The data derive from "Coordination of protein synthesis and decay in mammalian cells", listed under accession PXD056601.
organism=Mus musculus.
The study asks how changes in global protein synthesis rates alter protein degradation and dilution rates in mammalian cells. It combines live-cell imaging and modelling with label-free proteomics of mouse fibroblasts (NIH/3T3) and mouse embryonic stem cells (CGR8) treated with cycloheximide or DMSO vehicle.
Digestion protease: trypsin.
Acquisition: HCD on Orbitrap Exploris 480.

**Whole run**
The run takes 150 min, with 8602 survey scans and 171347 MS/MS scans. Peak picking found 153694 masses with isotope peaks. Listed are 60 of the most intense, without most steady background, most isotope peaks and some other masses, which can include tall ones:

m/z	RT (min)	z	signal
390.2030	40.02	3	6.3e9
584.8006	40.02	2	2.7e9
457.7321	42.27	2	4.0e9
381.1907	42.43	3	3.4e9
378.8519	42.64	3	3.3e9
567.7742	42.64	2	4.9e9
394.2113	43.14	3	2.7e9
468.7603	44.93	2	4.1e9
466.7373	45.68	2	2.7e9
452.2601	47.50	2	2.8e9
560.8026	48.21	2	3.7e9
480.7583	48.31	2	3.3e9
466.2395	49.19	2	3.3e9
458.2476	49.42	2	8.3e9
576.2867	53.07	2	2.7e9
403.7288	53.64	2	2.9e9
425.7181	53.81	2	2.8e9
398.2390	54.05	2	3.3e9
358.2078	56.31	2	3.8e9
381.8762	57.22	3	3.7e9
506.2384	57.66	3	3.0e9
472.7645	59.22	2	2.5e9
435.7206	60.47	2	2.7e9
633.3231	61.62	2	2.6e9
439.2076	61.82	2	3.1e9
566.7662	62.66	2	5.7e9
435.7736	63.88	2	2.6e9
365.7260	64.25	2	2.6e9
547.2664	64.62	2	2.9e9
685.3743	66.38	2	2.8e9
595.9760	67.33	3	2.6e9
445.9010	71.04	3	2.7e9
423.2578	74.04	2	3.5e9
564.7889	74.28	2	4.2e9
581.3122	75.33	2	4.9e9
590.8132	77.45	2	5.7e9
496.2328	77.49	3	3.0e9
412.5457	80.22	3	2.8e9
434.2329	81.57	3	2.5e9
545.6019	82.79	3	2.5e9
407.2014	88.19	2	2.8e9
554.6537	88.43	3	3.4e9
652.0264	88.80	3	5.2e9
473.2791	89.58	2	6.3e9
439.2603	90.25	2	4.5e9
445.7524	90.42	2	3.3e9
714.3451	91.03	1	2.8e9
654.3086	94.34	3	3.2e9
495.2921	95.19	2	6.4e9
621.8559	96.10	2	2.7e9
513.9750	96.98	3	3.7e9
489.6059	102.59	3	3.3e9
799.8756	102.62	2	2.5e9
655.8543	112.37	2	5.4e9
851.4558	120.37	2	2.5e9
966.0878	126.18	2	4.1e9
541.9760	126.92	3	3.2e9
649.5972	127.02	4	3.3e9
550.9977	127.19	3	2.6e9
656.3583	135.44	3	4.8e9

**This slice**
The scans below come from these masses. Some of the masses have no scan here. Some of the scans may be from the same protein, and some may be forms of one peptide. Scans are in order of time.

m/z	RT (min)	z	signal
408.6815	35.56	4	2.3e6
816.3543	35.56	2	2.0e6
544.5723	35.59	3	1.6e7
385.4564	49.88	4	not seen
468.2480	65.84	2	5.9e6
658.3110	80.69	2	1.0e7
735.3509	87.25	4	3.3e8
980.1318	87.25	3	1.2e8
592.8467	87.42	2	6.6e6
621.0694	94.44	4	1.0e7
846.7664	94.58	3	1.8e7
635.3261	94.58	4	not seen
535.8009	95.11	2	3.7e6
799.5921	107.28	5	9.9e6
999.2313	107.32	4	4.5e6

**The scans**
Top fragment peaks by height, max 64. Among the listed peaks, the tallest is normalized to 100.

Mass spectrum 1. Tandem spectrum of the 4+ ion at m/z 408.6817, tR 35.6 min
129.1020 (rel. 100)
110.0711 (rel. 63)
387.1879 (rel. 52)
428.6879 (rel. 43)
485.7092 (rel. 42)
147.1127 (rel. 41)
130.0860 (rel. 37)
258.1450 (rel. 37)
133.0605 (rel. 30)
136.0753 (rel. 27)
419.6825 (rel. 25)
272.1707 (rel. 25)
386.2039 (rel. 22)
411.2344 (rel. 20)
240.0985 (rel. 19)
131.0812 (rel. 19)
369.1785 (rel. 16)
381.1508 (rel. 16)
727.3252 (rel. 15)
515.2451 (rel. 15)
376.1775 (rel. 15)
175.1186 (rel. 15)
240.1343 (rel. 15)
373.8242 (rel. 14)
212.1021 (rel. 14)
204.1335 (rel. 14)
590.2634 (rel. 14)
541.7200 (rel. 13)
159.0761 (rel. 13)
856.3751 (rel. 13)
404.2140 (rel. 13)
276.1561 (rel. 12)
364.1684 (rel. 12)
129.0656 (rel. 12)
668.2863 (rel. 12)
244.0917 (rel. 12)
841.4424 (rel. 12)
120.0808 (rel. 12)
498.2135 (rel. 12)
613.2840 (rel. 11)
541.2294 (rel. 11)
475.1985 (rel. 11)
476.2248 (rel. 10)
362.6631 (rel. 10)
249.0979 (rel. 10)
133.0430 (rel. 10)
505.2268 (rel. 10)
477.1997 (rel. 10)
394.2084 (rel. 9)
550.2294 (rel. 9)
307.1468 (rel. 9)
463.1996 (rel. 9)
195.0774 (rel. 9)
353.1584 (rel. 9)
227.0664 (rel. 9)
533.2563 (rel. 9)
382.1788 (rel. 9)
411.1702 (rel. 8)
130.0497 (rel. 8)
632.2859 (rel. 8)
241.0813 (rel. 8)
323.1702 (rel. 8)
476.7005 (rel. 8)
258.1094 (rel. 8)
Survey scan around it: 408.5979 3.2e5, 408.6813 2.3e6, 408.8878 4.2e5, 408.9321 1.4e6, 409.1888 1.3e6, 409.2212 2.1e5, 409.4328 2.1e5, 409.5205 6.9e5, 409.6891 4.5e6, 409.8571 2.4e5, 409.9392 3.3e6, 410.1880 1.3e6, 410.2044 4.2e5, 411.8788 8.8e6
Best candidate: DQHFRGDNEEQEK (almost certain)
Source protein: Nuclear cap-binding protein subunit 2 (Ncbp2, Q9CQ49)
Peaks accounted for:
imm H: 110.0711
imm F: 120.0808
y1-H2O: 129.1020
y1-NH3: 130.0860
y1: 147.1127
b2-NH3: 227.0664
EQ-H2O internal: 240.0985
b2: 244.0917
EQ internal: 258.1094
y2-H2O: 258.1450
y2: 276.1561
a3: 353.1584
b6-NH3²⁺: 362.6631
b3: 381.1508
y3-H2O: 386.2039
y3-NH3: 387.1879
y3: 404.2140
b7-H2O²⁺: 419.6825
b7²⁺: 428.6879
FRGD internal: 476.2248
b8-H2O²⁺: 476.7005
b8-NH3²⁺: 477.1997
b8²⁺: 485.7092
y4-H2O: 515.2451
y4: 533.2563
b9-H2O²⁺: 541.2294
b9-NH3²⁺: 541.7200
b9²⁺: 550.2294
b7: 856.3751

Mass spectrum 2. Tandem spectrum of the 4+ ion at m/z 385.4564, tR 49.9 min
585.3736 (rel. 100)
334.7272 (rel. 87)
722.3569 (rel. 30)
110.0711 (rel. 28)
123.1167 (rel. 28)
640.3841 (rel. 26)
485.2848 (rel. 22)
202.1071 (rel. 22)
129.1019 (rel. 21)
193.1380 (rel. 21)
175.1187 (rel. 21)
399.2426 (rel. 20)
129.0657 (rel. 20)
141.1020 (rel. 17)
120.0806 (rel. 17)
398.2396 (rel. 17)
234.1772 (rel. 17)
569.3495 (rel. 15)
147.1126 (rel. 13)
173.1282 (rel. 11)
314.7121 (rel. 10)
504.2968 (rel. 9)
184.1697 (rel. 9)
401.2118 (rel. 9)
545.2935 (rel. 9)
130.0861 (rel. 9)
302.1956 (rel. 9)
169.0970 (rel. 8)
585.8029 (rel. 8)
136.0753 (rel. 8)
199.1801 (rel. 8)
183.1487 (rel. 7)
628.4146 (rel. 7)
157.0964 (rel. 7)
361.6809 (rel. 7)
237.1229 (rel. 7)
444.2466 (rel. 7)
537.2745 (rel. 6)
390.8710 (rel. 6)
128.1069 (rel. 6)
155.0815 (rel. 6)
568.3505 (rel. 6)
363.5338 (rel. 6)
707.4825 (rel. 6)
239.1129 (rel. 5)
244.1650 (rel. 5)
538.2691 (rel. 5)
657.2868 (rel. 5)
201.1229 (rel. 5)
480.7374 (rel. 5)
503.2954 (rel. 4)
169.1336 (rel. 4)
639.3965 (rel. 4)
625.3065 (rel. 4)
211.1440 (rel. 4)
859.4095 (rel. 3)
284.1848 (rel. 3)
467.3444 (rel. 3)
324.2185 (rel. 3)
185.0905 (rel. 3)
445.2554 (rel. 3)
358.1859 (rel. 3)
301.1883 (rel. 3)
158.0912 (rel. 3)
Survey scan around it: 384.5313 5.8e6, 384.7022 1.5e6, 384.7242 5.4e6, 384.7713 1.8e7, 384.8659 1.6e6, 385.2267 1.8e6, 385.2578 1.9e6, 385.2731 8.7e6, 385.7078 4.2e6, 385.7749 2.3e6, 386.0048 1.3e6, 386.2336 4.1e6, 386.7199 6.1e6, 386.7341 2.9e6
Best candidate: LSPAPLTHPSHPER (almost certain)
Source protein: Transmembrane protein 131 (Tmem131, O70472)
Peaks accounted for:
imm H: 110.0711
y1-NH3: 158.0912
a2: 173.1282
y1: 175.1187
b2: 201.1229
y6²⁺: 361.6809
y10³⁺: 390.8710
y3: 401.2118
y8²⁺: 480.7374
y9²⁺: 537.2745
y4: 538.2691
y10²⁺: 585.8029
y5: 625.3065
y6: 722.3569
y7: 859.4095

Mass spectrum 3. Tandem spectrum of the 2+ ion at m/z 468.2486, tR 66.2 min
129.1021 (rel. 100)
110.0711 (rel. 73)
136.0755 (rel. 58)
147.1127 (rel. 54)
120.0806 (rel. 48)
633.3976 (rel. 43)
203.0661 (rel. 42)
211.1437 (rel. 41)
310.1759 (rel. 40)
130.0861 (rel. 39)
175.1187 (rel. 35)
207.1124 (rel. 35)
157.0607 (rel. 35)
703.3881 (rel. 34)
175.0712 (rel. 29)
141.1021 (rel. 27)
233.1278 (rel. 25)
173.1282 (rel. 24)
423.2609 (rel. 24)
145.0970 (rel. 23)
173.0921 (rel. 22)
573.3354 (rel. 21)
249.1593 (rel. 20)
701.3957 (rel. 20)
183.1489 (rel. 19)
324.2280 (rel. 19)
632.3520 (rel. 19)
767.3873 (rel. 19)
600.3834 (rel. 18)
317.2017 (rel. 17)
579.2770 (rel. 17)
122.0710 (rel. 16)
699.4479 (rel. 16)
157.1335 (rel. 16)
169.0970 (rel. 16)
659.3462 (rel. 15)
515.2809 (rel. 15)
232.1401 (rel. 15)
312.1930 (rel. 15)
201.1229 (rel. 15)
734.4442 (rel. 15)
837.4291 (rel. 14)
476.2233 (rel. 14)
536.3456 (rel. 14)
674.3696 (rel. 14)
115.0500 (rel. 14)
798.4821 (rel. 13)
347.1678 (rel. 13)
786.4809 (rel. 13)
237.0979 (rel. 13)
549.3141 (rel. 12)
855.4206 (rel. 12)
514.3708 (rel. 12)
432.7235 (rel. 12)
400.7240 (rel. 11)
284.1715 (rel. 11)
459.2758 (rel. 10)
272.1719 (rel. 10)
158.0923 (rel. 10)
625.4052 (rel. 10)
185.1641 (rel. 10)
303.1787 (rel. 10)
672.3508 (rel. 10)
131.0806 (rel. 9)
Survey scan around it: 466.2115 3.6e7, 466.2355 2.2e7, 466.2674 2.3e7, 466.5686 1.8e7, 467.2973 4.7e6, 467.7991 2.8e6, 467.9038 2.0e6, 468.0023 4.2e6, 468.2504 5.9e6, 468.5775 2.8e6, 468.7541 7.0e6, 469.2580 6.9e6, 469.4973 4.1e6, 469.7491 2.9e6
Best candidate: YLQLDAGR (highly likely)
Source protein: E3 ubiquitin-protein ligase RNF31 (Rnf31, Q924T7)
Peaks accounted for:
imm Y: 136.0755
y1-NH3: 158.0923
y1: 175.1187
y2: 232.1401
a2: 249.1593
y3: 303.1787
y6: 659.3462

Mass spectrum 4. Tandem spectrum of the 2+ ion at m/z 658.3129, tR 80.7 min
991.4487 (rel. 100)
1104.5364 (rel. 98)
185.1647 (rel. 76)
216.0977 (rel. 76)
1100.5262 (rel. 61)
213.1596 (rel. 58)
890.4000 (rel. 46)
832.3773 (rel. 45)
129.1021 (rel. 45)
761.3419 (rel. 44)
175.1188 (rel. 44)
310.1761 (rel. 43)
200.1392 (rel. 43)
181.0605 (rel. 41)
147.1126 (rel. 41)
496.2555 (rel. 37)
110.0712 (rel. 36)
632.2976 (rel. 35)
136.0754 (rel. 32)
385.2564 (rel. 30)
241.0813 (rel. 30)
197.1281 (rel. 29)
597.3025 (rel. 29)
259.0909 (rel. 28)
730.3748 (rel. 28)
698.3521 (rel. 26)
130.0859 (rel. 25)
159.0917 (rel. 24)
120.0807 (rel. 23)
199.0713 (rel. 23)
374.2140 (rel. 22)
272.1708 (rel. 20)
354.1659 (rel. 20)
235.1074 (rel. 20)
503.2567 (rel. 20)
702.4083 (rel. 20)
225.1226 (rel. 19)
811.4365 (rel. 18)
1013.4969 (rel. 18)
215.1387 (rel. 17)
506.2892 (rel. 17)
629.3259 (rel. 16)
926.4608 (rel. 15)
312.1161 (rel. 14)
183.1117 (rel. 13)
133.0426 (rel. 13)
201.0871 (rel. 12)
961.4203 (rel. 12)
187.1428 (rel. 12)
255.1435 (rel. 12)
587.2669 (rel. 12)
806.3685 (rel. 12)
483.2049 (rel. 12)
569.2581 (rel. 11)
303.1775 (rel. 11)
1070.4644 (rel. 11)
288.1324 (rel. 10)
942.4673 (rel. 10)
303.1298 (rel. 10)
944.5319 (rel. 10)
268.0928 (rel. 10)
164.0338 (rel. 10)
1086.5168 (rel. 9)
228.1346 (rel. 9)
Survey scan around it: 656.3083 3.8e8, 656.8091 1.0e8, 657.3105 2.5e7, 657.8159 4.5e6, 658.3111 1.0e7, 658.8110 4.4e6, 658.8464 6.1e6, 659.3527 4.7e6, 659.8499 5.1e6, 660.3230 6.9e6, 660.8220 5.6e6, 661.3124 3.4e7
Best candidate: SQSSDLTTWYK (almost certain)
Source protein: HBS1-like protein (Hbs1l, Q69ZS7)
Peaks accounted for:
y1-H2O: 129.1021
y1-NH3: 130.0859
imm Y: 136.0754
y1: 147.1126
imm W: 159.0917
b2-NH3: 199.0713
b2: 216.0977
b3: 303.1298
y2: 310.1761
y3: 496.2555
y4: 597.3025
y5: 698.3521
y6: 811.4365
y7: 926.4608
y8: 1013.4969
y9: 1100.5262

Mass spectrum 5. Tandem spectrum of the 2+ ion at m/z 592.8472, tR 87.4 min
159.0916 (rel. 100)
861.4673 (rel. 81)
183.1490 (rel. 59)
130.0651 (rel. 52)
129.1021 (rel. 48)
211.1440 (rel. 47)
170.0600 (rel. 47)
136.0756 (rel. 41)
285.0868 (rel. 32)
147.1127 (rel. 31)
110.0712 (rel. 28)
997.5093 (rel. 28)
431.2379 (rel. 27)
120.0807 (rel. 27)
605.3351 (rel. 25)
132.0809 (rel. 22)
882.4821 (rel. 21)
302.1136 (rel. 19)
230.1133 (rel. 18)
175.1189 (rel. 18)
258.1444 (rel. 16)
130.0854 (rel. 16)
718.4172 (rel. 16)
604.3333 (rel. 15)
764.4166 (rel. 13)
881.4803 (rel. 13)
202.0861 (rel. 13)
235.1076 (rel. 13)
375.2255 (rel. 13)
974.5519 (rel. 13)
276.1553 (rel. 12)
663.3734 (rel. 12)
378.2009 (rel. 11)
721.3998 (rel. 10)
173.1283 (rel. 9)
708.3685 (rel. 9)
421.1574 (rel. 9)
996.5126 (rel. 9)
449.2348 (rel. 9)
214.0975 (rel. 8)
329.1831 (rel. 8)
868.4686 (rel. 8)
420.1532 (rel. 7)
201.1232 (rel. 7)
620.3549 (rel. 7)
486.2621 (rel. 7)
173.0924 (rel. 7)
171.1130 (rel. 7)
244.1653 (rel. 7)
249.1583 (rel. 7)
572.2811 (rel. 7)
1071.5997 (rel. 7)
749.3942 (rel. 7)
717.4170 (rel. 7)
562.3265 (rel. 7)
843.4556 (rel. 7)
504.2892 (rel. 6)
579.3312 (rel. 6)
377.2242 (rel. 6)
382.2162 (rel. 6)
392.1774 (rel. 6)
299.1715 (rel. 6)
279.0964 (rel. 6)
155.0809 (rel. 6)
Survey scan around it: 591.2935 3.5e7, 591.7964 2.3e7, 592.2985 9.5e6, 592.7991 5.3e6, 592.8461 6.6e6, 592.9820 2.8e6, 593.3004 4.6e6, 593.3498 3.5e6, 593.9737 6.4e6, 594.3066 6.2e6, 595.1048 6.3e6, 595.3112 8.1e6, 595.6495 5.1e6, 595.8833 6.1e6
Best candidate: IPLPTTLASGSK (almost certain)
Source protein: Transmembrane protein 131 (Tmem131, O70472)
Peaks accounted for:
y1-H2O: 129.1021
y1-NH3: 130.0854
y1: 147.1127
a2: 183.1490
b2: 211.1440
LASG internal: 329.1831
y4: 378.2009
y9²⁺: 431.2379
y5: 449.2348
y6: 562.3265
y7: 663.3734
y8: 764.4166
y9-H2O: 843.4556
y9: 861.4673
y10: 974.5519
y11: 1071.5997
Probable second peptide in the scan: TSEFTAAFVGR/2 at m/z 593.30, with y1 175.1189, y6 620.3549, y7 721.3998, y8 868.4686, y9 997.5093

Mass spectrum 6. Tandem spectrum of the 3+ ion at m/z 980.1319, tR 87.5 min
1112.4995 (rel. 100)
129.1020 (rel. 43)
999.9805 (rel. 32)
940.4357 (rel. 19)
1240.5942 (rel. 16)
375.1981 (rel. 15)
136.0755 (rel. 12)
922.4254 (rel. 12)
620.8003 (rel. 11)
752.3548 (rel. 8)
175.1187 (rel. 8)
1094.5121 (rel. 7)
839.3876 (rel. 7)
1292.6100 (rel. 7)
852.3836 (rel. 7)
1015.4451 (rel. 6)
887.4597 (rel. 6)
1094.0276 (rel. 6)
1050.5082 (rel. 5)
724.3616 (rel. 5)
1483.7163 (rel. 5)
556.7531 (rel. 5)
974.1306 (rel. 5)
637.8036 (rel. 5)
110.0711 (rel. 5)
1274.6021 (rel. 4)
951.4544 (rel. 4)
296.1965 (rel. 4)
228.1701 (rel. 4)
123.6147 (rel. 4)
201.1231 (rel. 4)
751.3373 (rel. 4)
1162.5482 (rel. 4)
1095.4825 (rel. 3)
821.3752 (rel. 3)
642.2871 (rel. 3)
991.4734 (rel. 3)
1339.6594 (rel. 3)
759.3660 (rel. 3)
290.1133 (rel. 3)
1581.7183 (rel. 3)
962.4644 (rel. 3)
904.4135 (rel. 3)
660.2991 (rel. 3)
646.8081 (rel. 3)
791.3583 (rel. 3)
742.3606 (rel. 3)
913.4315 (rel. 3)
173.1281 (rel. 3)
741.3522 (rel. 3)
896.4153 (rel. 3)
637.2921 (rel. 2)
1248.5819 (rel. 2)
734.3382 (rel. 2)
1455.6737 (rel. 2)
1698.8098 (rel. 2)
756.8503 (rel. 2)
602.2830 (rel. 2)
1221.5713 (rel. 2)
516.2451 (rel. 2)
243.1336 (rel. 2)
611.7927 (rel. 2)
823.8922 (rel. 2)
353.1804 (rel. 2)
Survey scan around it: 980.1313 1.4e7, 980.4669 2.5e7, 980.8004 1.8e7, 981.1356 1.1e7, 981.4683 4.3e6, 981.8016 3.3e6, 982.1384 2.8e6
Best candidate: LSLEGDHSTPPSAYGSVKPYTNFDAER (almost certain)
Source protein: Annexin A2 (Anxa2, P07356)
Peaks accounted for:
imm H: 110.0711
imm Y: 136.0755
a2: 173.1281
y1: 175.1187
b2: 201.1231
VK internal: 228.1701
LE internal: 243.1336
b3-H2O: 296.1965
PPSA internal: 353.1804
y3: 375.1981
PPSAY internal: 516.2451
y9²⁺: 556.7531
b12-H2O²⁺: 602.2830
y10-H2O²⁺: 611.7927
y10²⁺: 620.8003
y5: 637.2921
b13-H2O²⁺: 637.8036
b13²⁺: 646.8081
a7: 724.3616
y13²⁺: 742.3606
y6: 751.3373
b7: 752.3548
b15²⁺: 756.8503
b16-H2O²⁺: 791.3583
b8-H2O: 821.3752
y14²⁺: 823.8922
b8: 839.3876
y7: 852.3836
y25³⁺: 913.4315
b9-H2O: 922.4254
b9: 940.4357
y17²⁺: 951.4544
precursor-H2O³⁺: 974.1306
y18-NH3²⁺: 991.4734
y18²⁺: 999.9805
y8: 1015.4451
y19²⁺: 1050.5082
y20²⁺: 1094.0276
y9-NH3: 1095.4825
y9: 1112.4995
y21²⁺: 1162.5482
b12: 1221.5713
y10: 1240.5942
y23²⁺: 1248.5819
b13-H2O: 1274.6021
b13: 1292.6100
y11: 1339.6594
b14: 1455.6737
y13: 1483.7163
b16-H2O: 1581.7183

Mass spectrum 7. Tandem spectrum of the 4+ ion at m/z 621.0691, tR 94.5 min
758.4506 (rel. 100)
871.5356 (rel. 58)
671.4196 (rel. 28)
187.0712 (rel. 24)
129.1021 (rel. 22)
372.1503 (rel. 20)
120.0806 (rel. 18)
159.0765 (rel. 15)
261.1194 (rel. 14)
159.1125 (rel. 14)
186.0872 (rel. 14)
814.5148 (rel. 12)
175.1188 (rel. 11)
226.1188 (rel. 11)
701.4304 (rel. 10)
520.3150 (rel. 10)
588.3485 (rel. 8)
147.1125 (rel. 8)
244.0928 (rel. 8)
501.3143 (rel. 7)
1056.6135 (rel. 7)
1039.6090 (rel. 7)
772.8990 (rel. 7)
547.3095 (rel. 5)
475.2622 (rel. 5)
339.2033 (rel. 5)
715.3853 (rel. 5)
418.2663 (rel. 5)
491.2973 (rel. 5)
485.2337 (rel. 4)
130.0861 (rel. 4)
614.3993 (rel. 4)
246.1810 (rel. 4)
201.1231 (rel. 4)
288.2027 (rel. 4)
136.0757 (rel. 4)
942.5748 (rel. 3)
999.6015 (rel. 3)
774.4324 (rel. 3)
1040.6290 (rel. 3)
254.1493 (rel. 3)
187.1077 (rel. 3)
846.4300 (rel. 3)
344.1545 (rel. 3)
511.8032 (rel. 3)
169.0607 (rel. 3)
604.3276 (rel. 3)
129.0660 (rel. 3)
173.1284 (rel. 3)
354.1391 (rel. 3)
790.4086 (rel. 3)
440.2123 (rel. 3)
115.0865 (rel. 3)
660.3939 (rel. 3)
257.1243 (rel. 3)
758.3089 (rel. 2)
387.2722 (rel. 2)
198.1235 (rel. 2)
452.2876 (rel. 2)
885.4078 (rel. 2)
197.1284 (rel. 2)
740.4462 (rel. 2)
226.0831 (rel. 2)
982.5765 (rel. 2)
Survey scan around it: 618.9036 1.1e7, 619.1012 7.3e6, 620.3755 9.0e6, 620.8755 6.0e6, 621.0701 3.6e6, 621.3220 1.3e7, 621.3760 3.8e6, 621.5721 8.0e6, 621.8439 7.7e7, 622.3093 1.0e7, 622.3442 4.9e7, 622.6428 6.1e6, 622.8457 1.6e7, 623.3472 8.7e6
Best candidate: SVKPYTNFDAERDALNIETAVK (almost certain)
Source protein: Annexin A2 (Anxa2, P07356)
Peaks accounted for:
imm F: 120.0806
y1-H2O: 129.1021
y1-NH3: 130.0861
imm Y: 136.0757
y1: 147.1125
y3²⁺: 159.1125
b2: 187.1077
y4-NH3²⁺: 201.1231
y2: 246.1810
y4: 418.2663
y5: 547.3095
y6: 660.3939
y13²⁺: 715.3853
y14²⁺: 772.8990
y7: 774.4324
b7: 790.4086
y15²⁺: 846.4300

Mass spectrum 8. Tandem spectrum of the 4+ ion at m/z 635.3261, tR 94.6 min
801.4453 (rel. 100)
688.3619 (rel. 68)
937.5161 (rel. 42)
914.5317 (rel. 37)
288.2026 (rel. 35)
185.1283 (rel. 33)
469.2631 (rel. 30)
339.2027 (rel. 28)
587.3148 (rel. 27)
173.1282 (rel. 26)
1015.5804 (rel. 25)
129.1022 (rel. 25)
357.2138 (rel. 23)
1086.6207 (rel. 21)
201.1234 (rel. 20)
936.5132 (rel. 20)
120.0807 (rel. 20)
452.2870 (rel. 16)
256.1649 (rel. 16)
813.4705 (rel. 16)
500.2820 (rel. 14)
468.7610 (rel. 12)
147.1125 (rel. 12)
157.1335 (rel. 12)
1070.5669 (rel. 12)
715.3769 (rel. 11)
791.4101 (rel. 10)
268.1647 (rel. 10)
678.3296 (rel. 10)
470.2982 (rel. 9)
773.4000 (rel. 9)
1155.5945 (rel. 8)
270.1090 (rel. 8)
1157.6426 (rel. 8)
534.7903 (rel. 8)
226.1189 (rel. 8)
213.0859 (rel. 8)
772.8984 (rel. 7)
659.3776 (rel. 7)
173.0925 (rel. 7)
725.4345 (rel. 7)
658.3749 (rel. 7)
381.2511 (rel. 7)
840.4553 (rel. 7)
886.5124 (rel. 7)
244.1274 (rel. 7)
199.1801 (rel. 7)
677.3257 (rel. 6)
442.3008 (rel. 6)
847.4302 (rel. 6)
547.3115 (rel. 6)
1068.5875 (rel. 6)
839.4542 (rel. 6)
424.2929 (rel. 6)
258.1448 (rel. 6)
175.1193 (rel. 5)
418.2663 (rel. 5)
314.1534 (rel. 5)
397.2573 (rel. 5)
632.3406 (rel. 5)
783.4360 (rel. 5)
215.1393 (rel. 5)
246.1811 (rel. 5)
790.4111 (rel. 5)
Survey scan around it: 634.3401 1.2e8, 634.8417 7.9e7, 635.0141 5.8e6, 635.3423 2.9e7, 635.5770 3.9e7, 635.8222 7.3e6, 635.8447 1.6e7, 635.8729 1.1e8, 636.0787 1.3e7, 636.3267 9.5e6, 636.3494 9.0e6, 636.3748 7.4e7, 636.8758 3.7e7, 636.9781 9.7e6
Relative to scan 7, this peptide measures about 57.03 Da heavier. The peaks in common include scan 7's y1, y2, y4, y5 and y14²⁺. Shifted by that mass: scan 7's b7 to 847.4302 (b8 here).
Best candidate: GSVKPYTNFDAERDALNIETAVK (highly likely)
Source protein: Annexin A2 (Anxa2, P07356)
Peaks accounted for:
imm F: 120.0807
y1-H2O: 129.1022
y1: 147.1125
y4-NH3²⁺: 201.1234
b3-H2O: 226.1189
b3: 244.1274
y2: 246.1811
y4: 418.2663
y5: 547.3115
b6: 632.3406
y14²⁺: 772.8984
y14²⁺ isotope: 773.4000
b8: 847.4302

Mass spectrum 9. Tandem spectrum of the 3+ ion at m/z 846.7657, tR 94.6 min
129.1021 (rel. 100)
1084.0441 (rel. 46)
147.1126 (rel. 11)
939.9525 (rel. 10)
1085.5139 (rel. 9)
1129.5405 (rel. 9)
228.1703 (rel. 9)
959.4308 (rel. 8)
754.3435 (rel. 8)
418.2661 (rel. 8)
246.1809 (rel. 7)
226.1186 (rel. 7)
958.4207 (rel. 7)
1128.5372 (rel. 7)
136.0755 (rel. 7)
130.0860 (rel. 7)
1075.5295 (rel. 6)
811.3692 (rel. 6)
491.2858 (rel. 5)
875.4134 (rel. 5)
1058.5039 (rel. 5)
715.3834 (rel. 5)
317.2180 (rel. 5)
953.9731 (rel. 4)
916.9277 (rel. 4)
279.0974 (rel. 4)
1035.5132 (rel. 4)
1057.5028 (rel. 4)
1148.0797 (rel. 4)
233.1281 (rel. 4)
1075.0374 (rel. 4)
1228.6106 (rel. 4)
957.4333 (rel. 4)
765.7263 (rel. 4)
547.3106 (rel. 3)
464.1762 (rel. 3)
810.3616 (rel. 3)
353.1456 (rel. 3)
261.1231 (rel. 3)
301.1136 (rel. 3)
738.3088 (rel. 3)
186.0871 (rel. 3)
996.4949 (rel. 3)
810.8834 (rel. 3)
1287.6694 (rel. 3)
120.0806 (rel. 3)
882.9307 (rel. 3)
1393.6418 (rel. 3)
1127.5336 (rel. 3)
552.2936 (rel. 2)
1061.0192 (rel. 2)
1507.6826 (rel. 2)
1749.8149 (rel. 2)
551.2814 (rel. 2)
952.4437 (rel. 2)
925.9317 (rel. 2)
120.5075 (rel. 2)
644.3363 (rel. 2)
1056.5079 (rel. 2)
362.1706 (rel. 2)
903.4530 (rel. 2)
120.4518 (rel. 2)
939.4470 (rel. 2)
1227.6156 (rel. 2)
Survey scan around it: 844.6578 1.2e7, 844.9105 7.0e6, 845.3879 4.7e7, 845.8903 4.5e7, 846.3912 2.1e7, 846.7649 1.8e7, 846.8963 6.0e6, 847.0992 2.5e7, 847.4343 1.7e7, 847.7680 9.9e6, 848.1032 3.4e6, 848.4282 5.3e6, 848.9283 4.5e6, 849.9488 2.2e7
Same neutral mass as scan 8, in a different charge state and at about the same time. Recurring here: that scan's y1, y2, y4 and y5.
Best candidate: GSVKPYTNFDAERDALNIETAVK (almost certain)
Source protein: Annexin A2 (Anxa2, P07356)
Peaks accounted for:
imm F: 120.0806
y1-H2O: 129.1021
y1-NH3: 130.0860
imm Y: 136.0755
y1: 147.1126
b3-H2O: 226.1186
y2-H2O: 228.1703
y2: 246.1809
y3: 317.2180
PYT internal: 362.1706
y4: 418.2661
y5: 547.3106
y13²⁺: 715.3834
PYTNFD internal: 738.3088
y20³⁺: 765.7263
b16²⁺: 882.9307
y16²⁺: 903.4530
b17²⁺: 939.9525
y17²⁺: 953.9731
b18²⁺: 996.4949
y18²⁺: 1035.5132
b19²⁺: 1061.0192
y19-H2O²⁺: 1075.0374
y19-NH3²⁺: 1075.5295
y19²⁺: 1084.0441
y20²⁺: 1148.0797

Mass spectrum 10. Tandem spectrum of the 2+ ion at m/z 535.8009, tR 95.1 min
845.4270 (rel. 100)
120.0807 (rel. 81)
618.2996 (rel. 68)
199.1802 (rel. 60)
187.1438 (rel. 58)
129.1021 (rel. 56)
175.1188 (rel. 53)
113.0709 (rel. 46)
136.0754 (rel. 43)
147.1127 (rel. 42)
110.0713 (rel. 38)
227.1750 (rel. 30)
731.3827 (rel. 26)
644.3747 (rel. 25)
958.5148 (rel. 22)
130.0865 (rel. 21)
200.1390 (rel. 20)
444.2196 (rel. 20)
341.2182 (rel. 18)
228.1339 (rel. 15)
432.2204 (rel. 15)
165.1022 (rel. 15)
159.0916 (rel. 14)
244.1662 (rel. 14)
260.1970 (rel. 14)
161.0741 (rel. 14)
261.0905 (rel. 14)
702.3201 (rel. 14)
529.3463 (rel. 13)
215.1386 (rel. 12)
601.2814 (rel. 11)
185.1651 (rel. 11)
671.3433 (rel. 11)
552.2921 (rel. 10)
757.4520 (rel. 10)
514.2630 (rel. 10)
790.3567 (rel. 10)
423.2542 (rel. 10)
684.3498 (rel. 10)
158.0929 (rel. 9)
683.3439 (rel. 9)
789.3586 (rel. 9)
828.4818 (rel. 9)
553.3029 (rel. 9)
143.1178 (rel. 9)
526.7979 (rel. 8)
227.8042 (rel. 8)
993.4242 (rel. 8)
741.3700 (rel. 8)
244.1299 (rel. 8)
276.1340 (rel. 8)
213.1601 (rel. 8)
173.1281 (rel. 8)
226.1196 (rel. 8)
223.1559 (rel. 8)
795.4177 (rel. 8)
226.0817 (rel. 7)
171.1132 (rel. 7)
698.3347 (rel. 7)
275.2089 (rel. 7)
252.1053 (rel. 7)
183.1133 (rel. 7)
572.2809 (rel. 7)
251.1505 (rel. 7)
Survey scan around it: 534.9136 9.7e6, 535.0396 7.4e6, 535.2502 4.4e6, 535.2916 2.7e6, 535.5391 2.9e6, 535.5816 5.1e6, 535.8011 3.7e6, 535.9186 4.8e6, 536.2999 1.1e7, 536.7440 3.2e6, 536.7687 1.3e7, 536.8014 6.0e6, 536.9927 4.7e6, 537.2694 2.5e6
Best candidate: QNALDQLLR (highly likely)
Source protein: E3 ubiquitin-protein ligase RNF31 (Rnf31, Q924T7)
Peaks accounted for:
y1-NH3: 158.0929
y1: 175.1188
b2-NH3: 226.0817
precursor-H2O²⁺: 526.7979
y4: 529.3463
y5: 644.3747
y6: 757.4520
y7: 828.4818
Probable second peptide in the scan: LLNIWQER/2 at m/z 536.30, with b2 227.1750, b3 341.2182, y3 432.2204, y4 618.2996, y5 731.3827, y6 845.4270, y7 958.5148

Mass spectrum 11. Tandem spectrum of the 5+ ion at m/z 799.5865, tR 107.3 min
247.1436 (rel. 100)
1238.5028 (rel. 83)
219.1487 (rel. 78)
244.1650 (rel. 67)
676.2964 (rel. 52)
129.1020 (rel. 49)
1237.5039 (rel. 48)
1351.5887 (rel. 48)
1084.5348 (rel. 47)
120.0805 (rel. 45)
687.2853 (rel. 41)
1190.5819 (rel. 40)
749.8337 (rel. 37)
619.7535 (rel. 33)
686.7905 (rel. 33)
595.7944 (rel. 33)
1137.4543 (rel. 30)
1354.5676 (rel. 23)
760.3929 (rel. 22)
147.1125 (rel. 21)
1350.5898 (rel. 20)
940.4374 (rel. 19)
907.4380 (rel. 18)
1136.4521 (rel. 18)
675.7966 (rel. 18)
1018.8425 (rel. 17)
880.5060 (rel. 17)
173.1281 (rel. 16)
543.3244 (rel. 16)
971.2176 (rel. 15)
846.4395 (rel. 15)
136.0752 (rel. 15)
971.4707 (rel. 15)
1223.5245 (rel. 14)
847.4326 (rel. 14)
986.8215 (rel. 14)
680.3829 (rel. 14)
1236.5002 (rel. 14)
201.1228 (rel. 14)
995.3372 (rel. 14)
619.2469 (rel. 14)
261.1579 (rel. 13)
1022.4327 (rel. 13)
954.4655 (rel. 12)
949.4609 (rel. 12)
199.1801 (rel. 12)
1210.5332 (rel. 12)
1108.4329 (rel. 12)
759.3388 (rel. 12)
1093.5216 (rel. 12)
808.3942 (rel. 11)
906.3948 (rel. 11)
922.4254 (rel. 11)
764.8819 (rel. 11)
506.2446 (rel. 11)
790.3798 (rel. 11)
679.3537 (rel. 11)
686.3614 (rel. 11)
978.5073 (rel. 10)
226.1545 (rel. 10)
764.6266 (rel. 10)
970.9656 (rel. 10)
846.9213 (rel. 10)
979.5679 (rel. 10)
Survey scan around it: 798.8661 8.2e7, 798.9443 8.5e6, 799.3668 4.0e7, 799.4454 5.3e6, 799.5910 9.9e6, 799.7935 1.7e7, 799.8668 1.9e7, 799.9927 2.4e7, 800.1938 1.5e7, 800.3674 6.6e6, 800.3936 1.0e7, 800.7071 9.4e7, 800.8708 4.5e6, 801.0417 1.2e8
Best candidate: LSLEGDHSTPPSAYGSVKPYTN(deam)FDAERDALNIETAVK (about even) or LSLEGDHSTPPSAYGSVKPYTNFDAERDALN(deam)IETAVK (less likely)
The site of the modification is ambiguous.
Source protein: Annexin A2 (Anxa2, P07356), if the peptide is right
Peaks accounted for (best match):
imm F: 120.0805
y1-H2O: 129.1020
imm Y: 136.0752
y1: 147.1125
a2: 173.1281
b2: 201.1228
y15²⁺: 846.4395
b26³⁺: 922.4254
b9: 940.4374
y17²⁺: 954.4655
y28³⁺: 1018.8425
y19²⁺: 1084.5348

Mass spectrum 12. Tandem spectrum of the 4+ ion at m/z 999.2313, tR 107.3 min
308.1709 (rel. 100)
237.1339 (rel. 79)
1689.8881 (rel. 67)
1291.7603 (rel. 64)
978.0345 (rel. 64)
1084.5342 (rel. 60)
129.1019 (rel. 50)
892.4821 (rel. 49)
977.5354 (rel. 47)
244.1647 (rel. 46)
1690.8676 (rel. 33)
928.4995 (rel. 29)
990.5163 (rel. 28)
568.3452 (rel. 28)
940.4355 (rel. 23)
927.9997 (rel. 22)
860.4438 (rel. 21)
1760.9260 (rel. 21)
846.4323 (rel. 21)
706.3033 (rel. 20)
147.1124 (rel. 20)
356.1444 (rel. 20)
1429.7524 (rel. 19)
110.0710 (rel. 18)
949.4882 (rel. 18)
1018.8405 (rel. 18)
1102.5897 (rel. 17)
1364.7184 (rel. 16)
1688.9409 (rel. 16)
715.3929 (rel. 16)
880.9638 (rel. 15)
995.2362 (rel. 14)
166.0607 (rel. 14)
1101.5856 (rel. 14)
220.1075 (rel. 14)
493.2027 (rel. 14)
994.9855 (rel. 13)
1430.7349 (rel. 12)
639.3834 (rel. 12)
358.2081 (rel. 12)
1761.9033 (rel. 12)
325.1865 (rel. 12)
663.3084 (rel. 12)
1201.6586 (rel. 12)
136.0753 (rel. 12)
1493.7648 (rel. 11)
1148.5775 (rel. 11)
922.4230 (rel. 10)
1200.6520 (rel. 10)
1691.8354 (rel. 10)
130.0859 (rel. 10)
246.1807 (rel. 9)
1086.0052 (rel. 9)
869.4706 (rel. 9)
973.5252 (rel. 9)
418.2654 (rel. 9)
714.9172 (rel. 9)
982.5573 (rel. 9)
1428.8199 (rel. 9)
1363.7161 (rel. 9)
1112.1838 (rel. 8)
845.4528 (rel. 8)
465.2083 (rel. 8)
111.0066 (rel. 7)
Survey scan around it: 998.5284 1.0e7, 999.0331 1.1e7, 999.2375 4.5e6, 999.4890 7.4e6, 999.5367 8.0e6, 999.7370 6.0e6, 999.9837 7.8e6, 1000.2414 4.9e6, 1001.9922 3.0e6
Compared with scan 6, the neutral mass is about 1055.52 Da heavier. Shared peaks include scan 6's b9. Moved by the same mass, divided by the ion's charge: that scan's y9²⁺ to 1084.5342 (y19²⁺ here), y10²⁺ to 1148.5775 (y20²⁺ here).
Best candidate: LSLEGDHSTPPSAYGSVKPYTN(deam)FDAERDALNIETAVK (highly likely)
Source protein: Annexin A2 (Anxa2, P07356)
Peaks accounted for:
imm H: 110.0710
y1-H2O: 129.1019
y1-NH3: 130.0859
imm Y: 136.0753
y1: 147.1124
y2: 246.1807
y4: 418.2654
y13²⁺: 715.3929
y15²⁺: 846.4323
b26³⁺: 922.4230
b9: 940.4355
precursor-NH3⁴⁺: 994.9855
precursor-NH3⁴⁺ isotope: 995.2362
y28³⁺: 1018.8405
y19²⁺: 1084.5342
b21-NH3²⁺: 1086.0052
b31³⁺: 1112.1838
y20²⁺: 1148.5775
y13: 1429.7524

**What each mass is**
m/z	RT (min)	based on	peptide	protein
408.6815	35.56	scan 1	DQHFRGDNEEQEK	Ncbp2
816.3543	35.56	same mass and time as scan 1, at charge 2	DQHFRGDNEEQEK	Ncbp2
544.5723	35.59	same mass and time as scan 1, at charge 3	DQHFRGDNEEQEK	Ncbp2
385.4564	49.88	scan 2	LSPAPLTHPSHPER	Tmem131
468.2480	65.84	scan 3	YLQLDAGR	Rnf31
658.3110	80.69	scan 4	SQSSDLTTWYK	Hbs1l
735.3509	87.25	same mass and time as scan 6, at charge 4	LSLEGDHSTPPSAYGSVKPYTNFDAER	Anxa2
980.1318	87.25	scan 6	LSLEGDHSTPPSAYGSVKPYTNFDAER	Anxa2
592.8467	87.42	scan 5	IPLPTTLASGSK	Tmem131
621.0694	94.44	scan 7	SVKPYTNFDAERDALNIETAVK	Anxa2
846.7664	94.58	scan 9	GSVKPYTNFDAERDALNIETAVK	Anxa2
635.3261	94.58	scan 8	GSVKPYTNFDAERDALNIETAVK	Anxa2
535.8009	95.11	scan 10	QNALDQLLR	Rnf31
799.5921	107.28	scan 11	LSLEGDHSTPPSAYGSVKPYTN(deam)FDAERDALNIETAVK (only a guess)	Anxa2, if the peptide is right
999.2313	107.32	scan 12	LSLEGDHSTPPSAYGSVKPYTN(deam)FDAERDALNIETAVK	Anxa2

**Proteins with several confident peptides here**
- Scans 2 and 5: 2 peptides of Transmembrane protein 131 (Tmem131, O70472). These scans cover residues 1317-1330 and 1502-1513 of its 1877 residues.
- Scans 3 and 10: 2 peptides of E3 ubiquitin-protein ligase RNF31 (Rnf31, Q924T7). These scans cover residues 47-54 and 170-178 of its 1066 residues.
- Scans 6, 7, 8, 9 and 12: 4 peptides of Annexin A2 (Anxa2, P07356). These scans cover residues 11-47 of its 339 residues. Scan 11 may belong here too.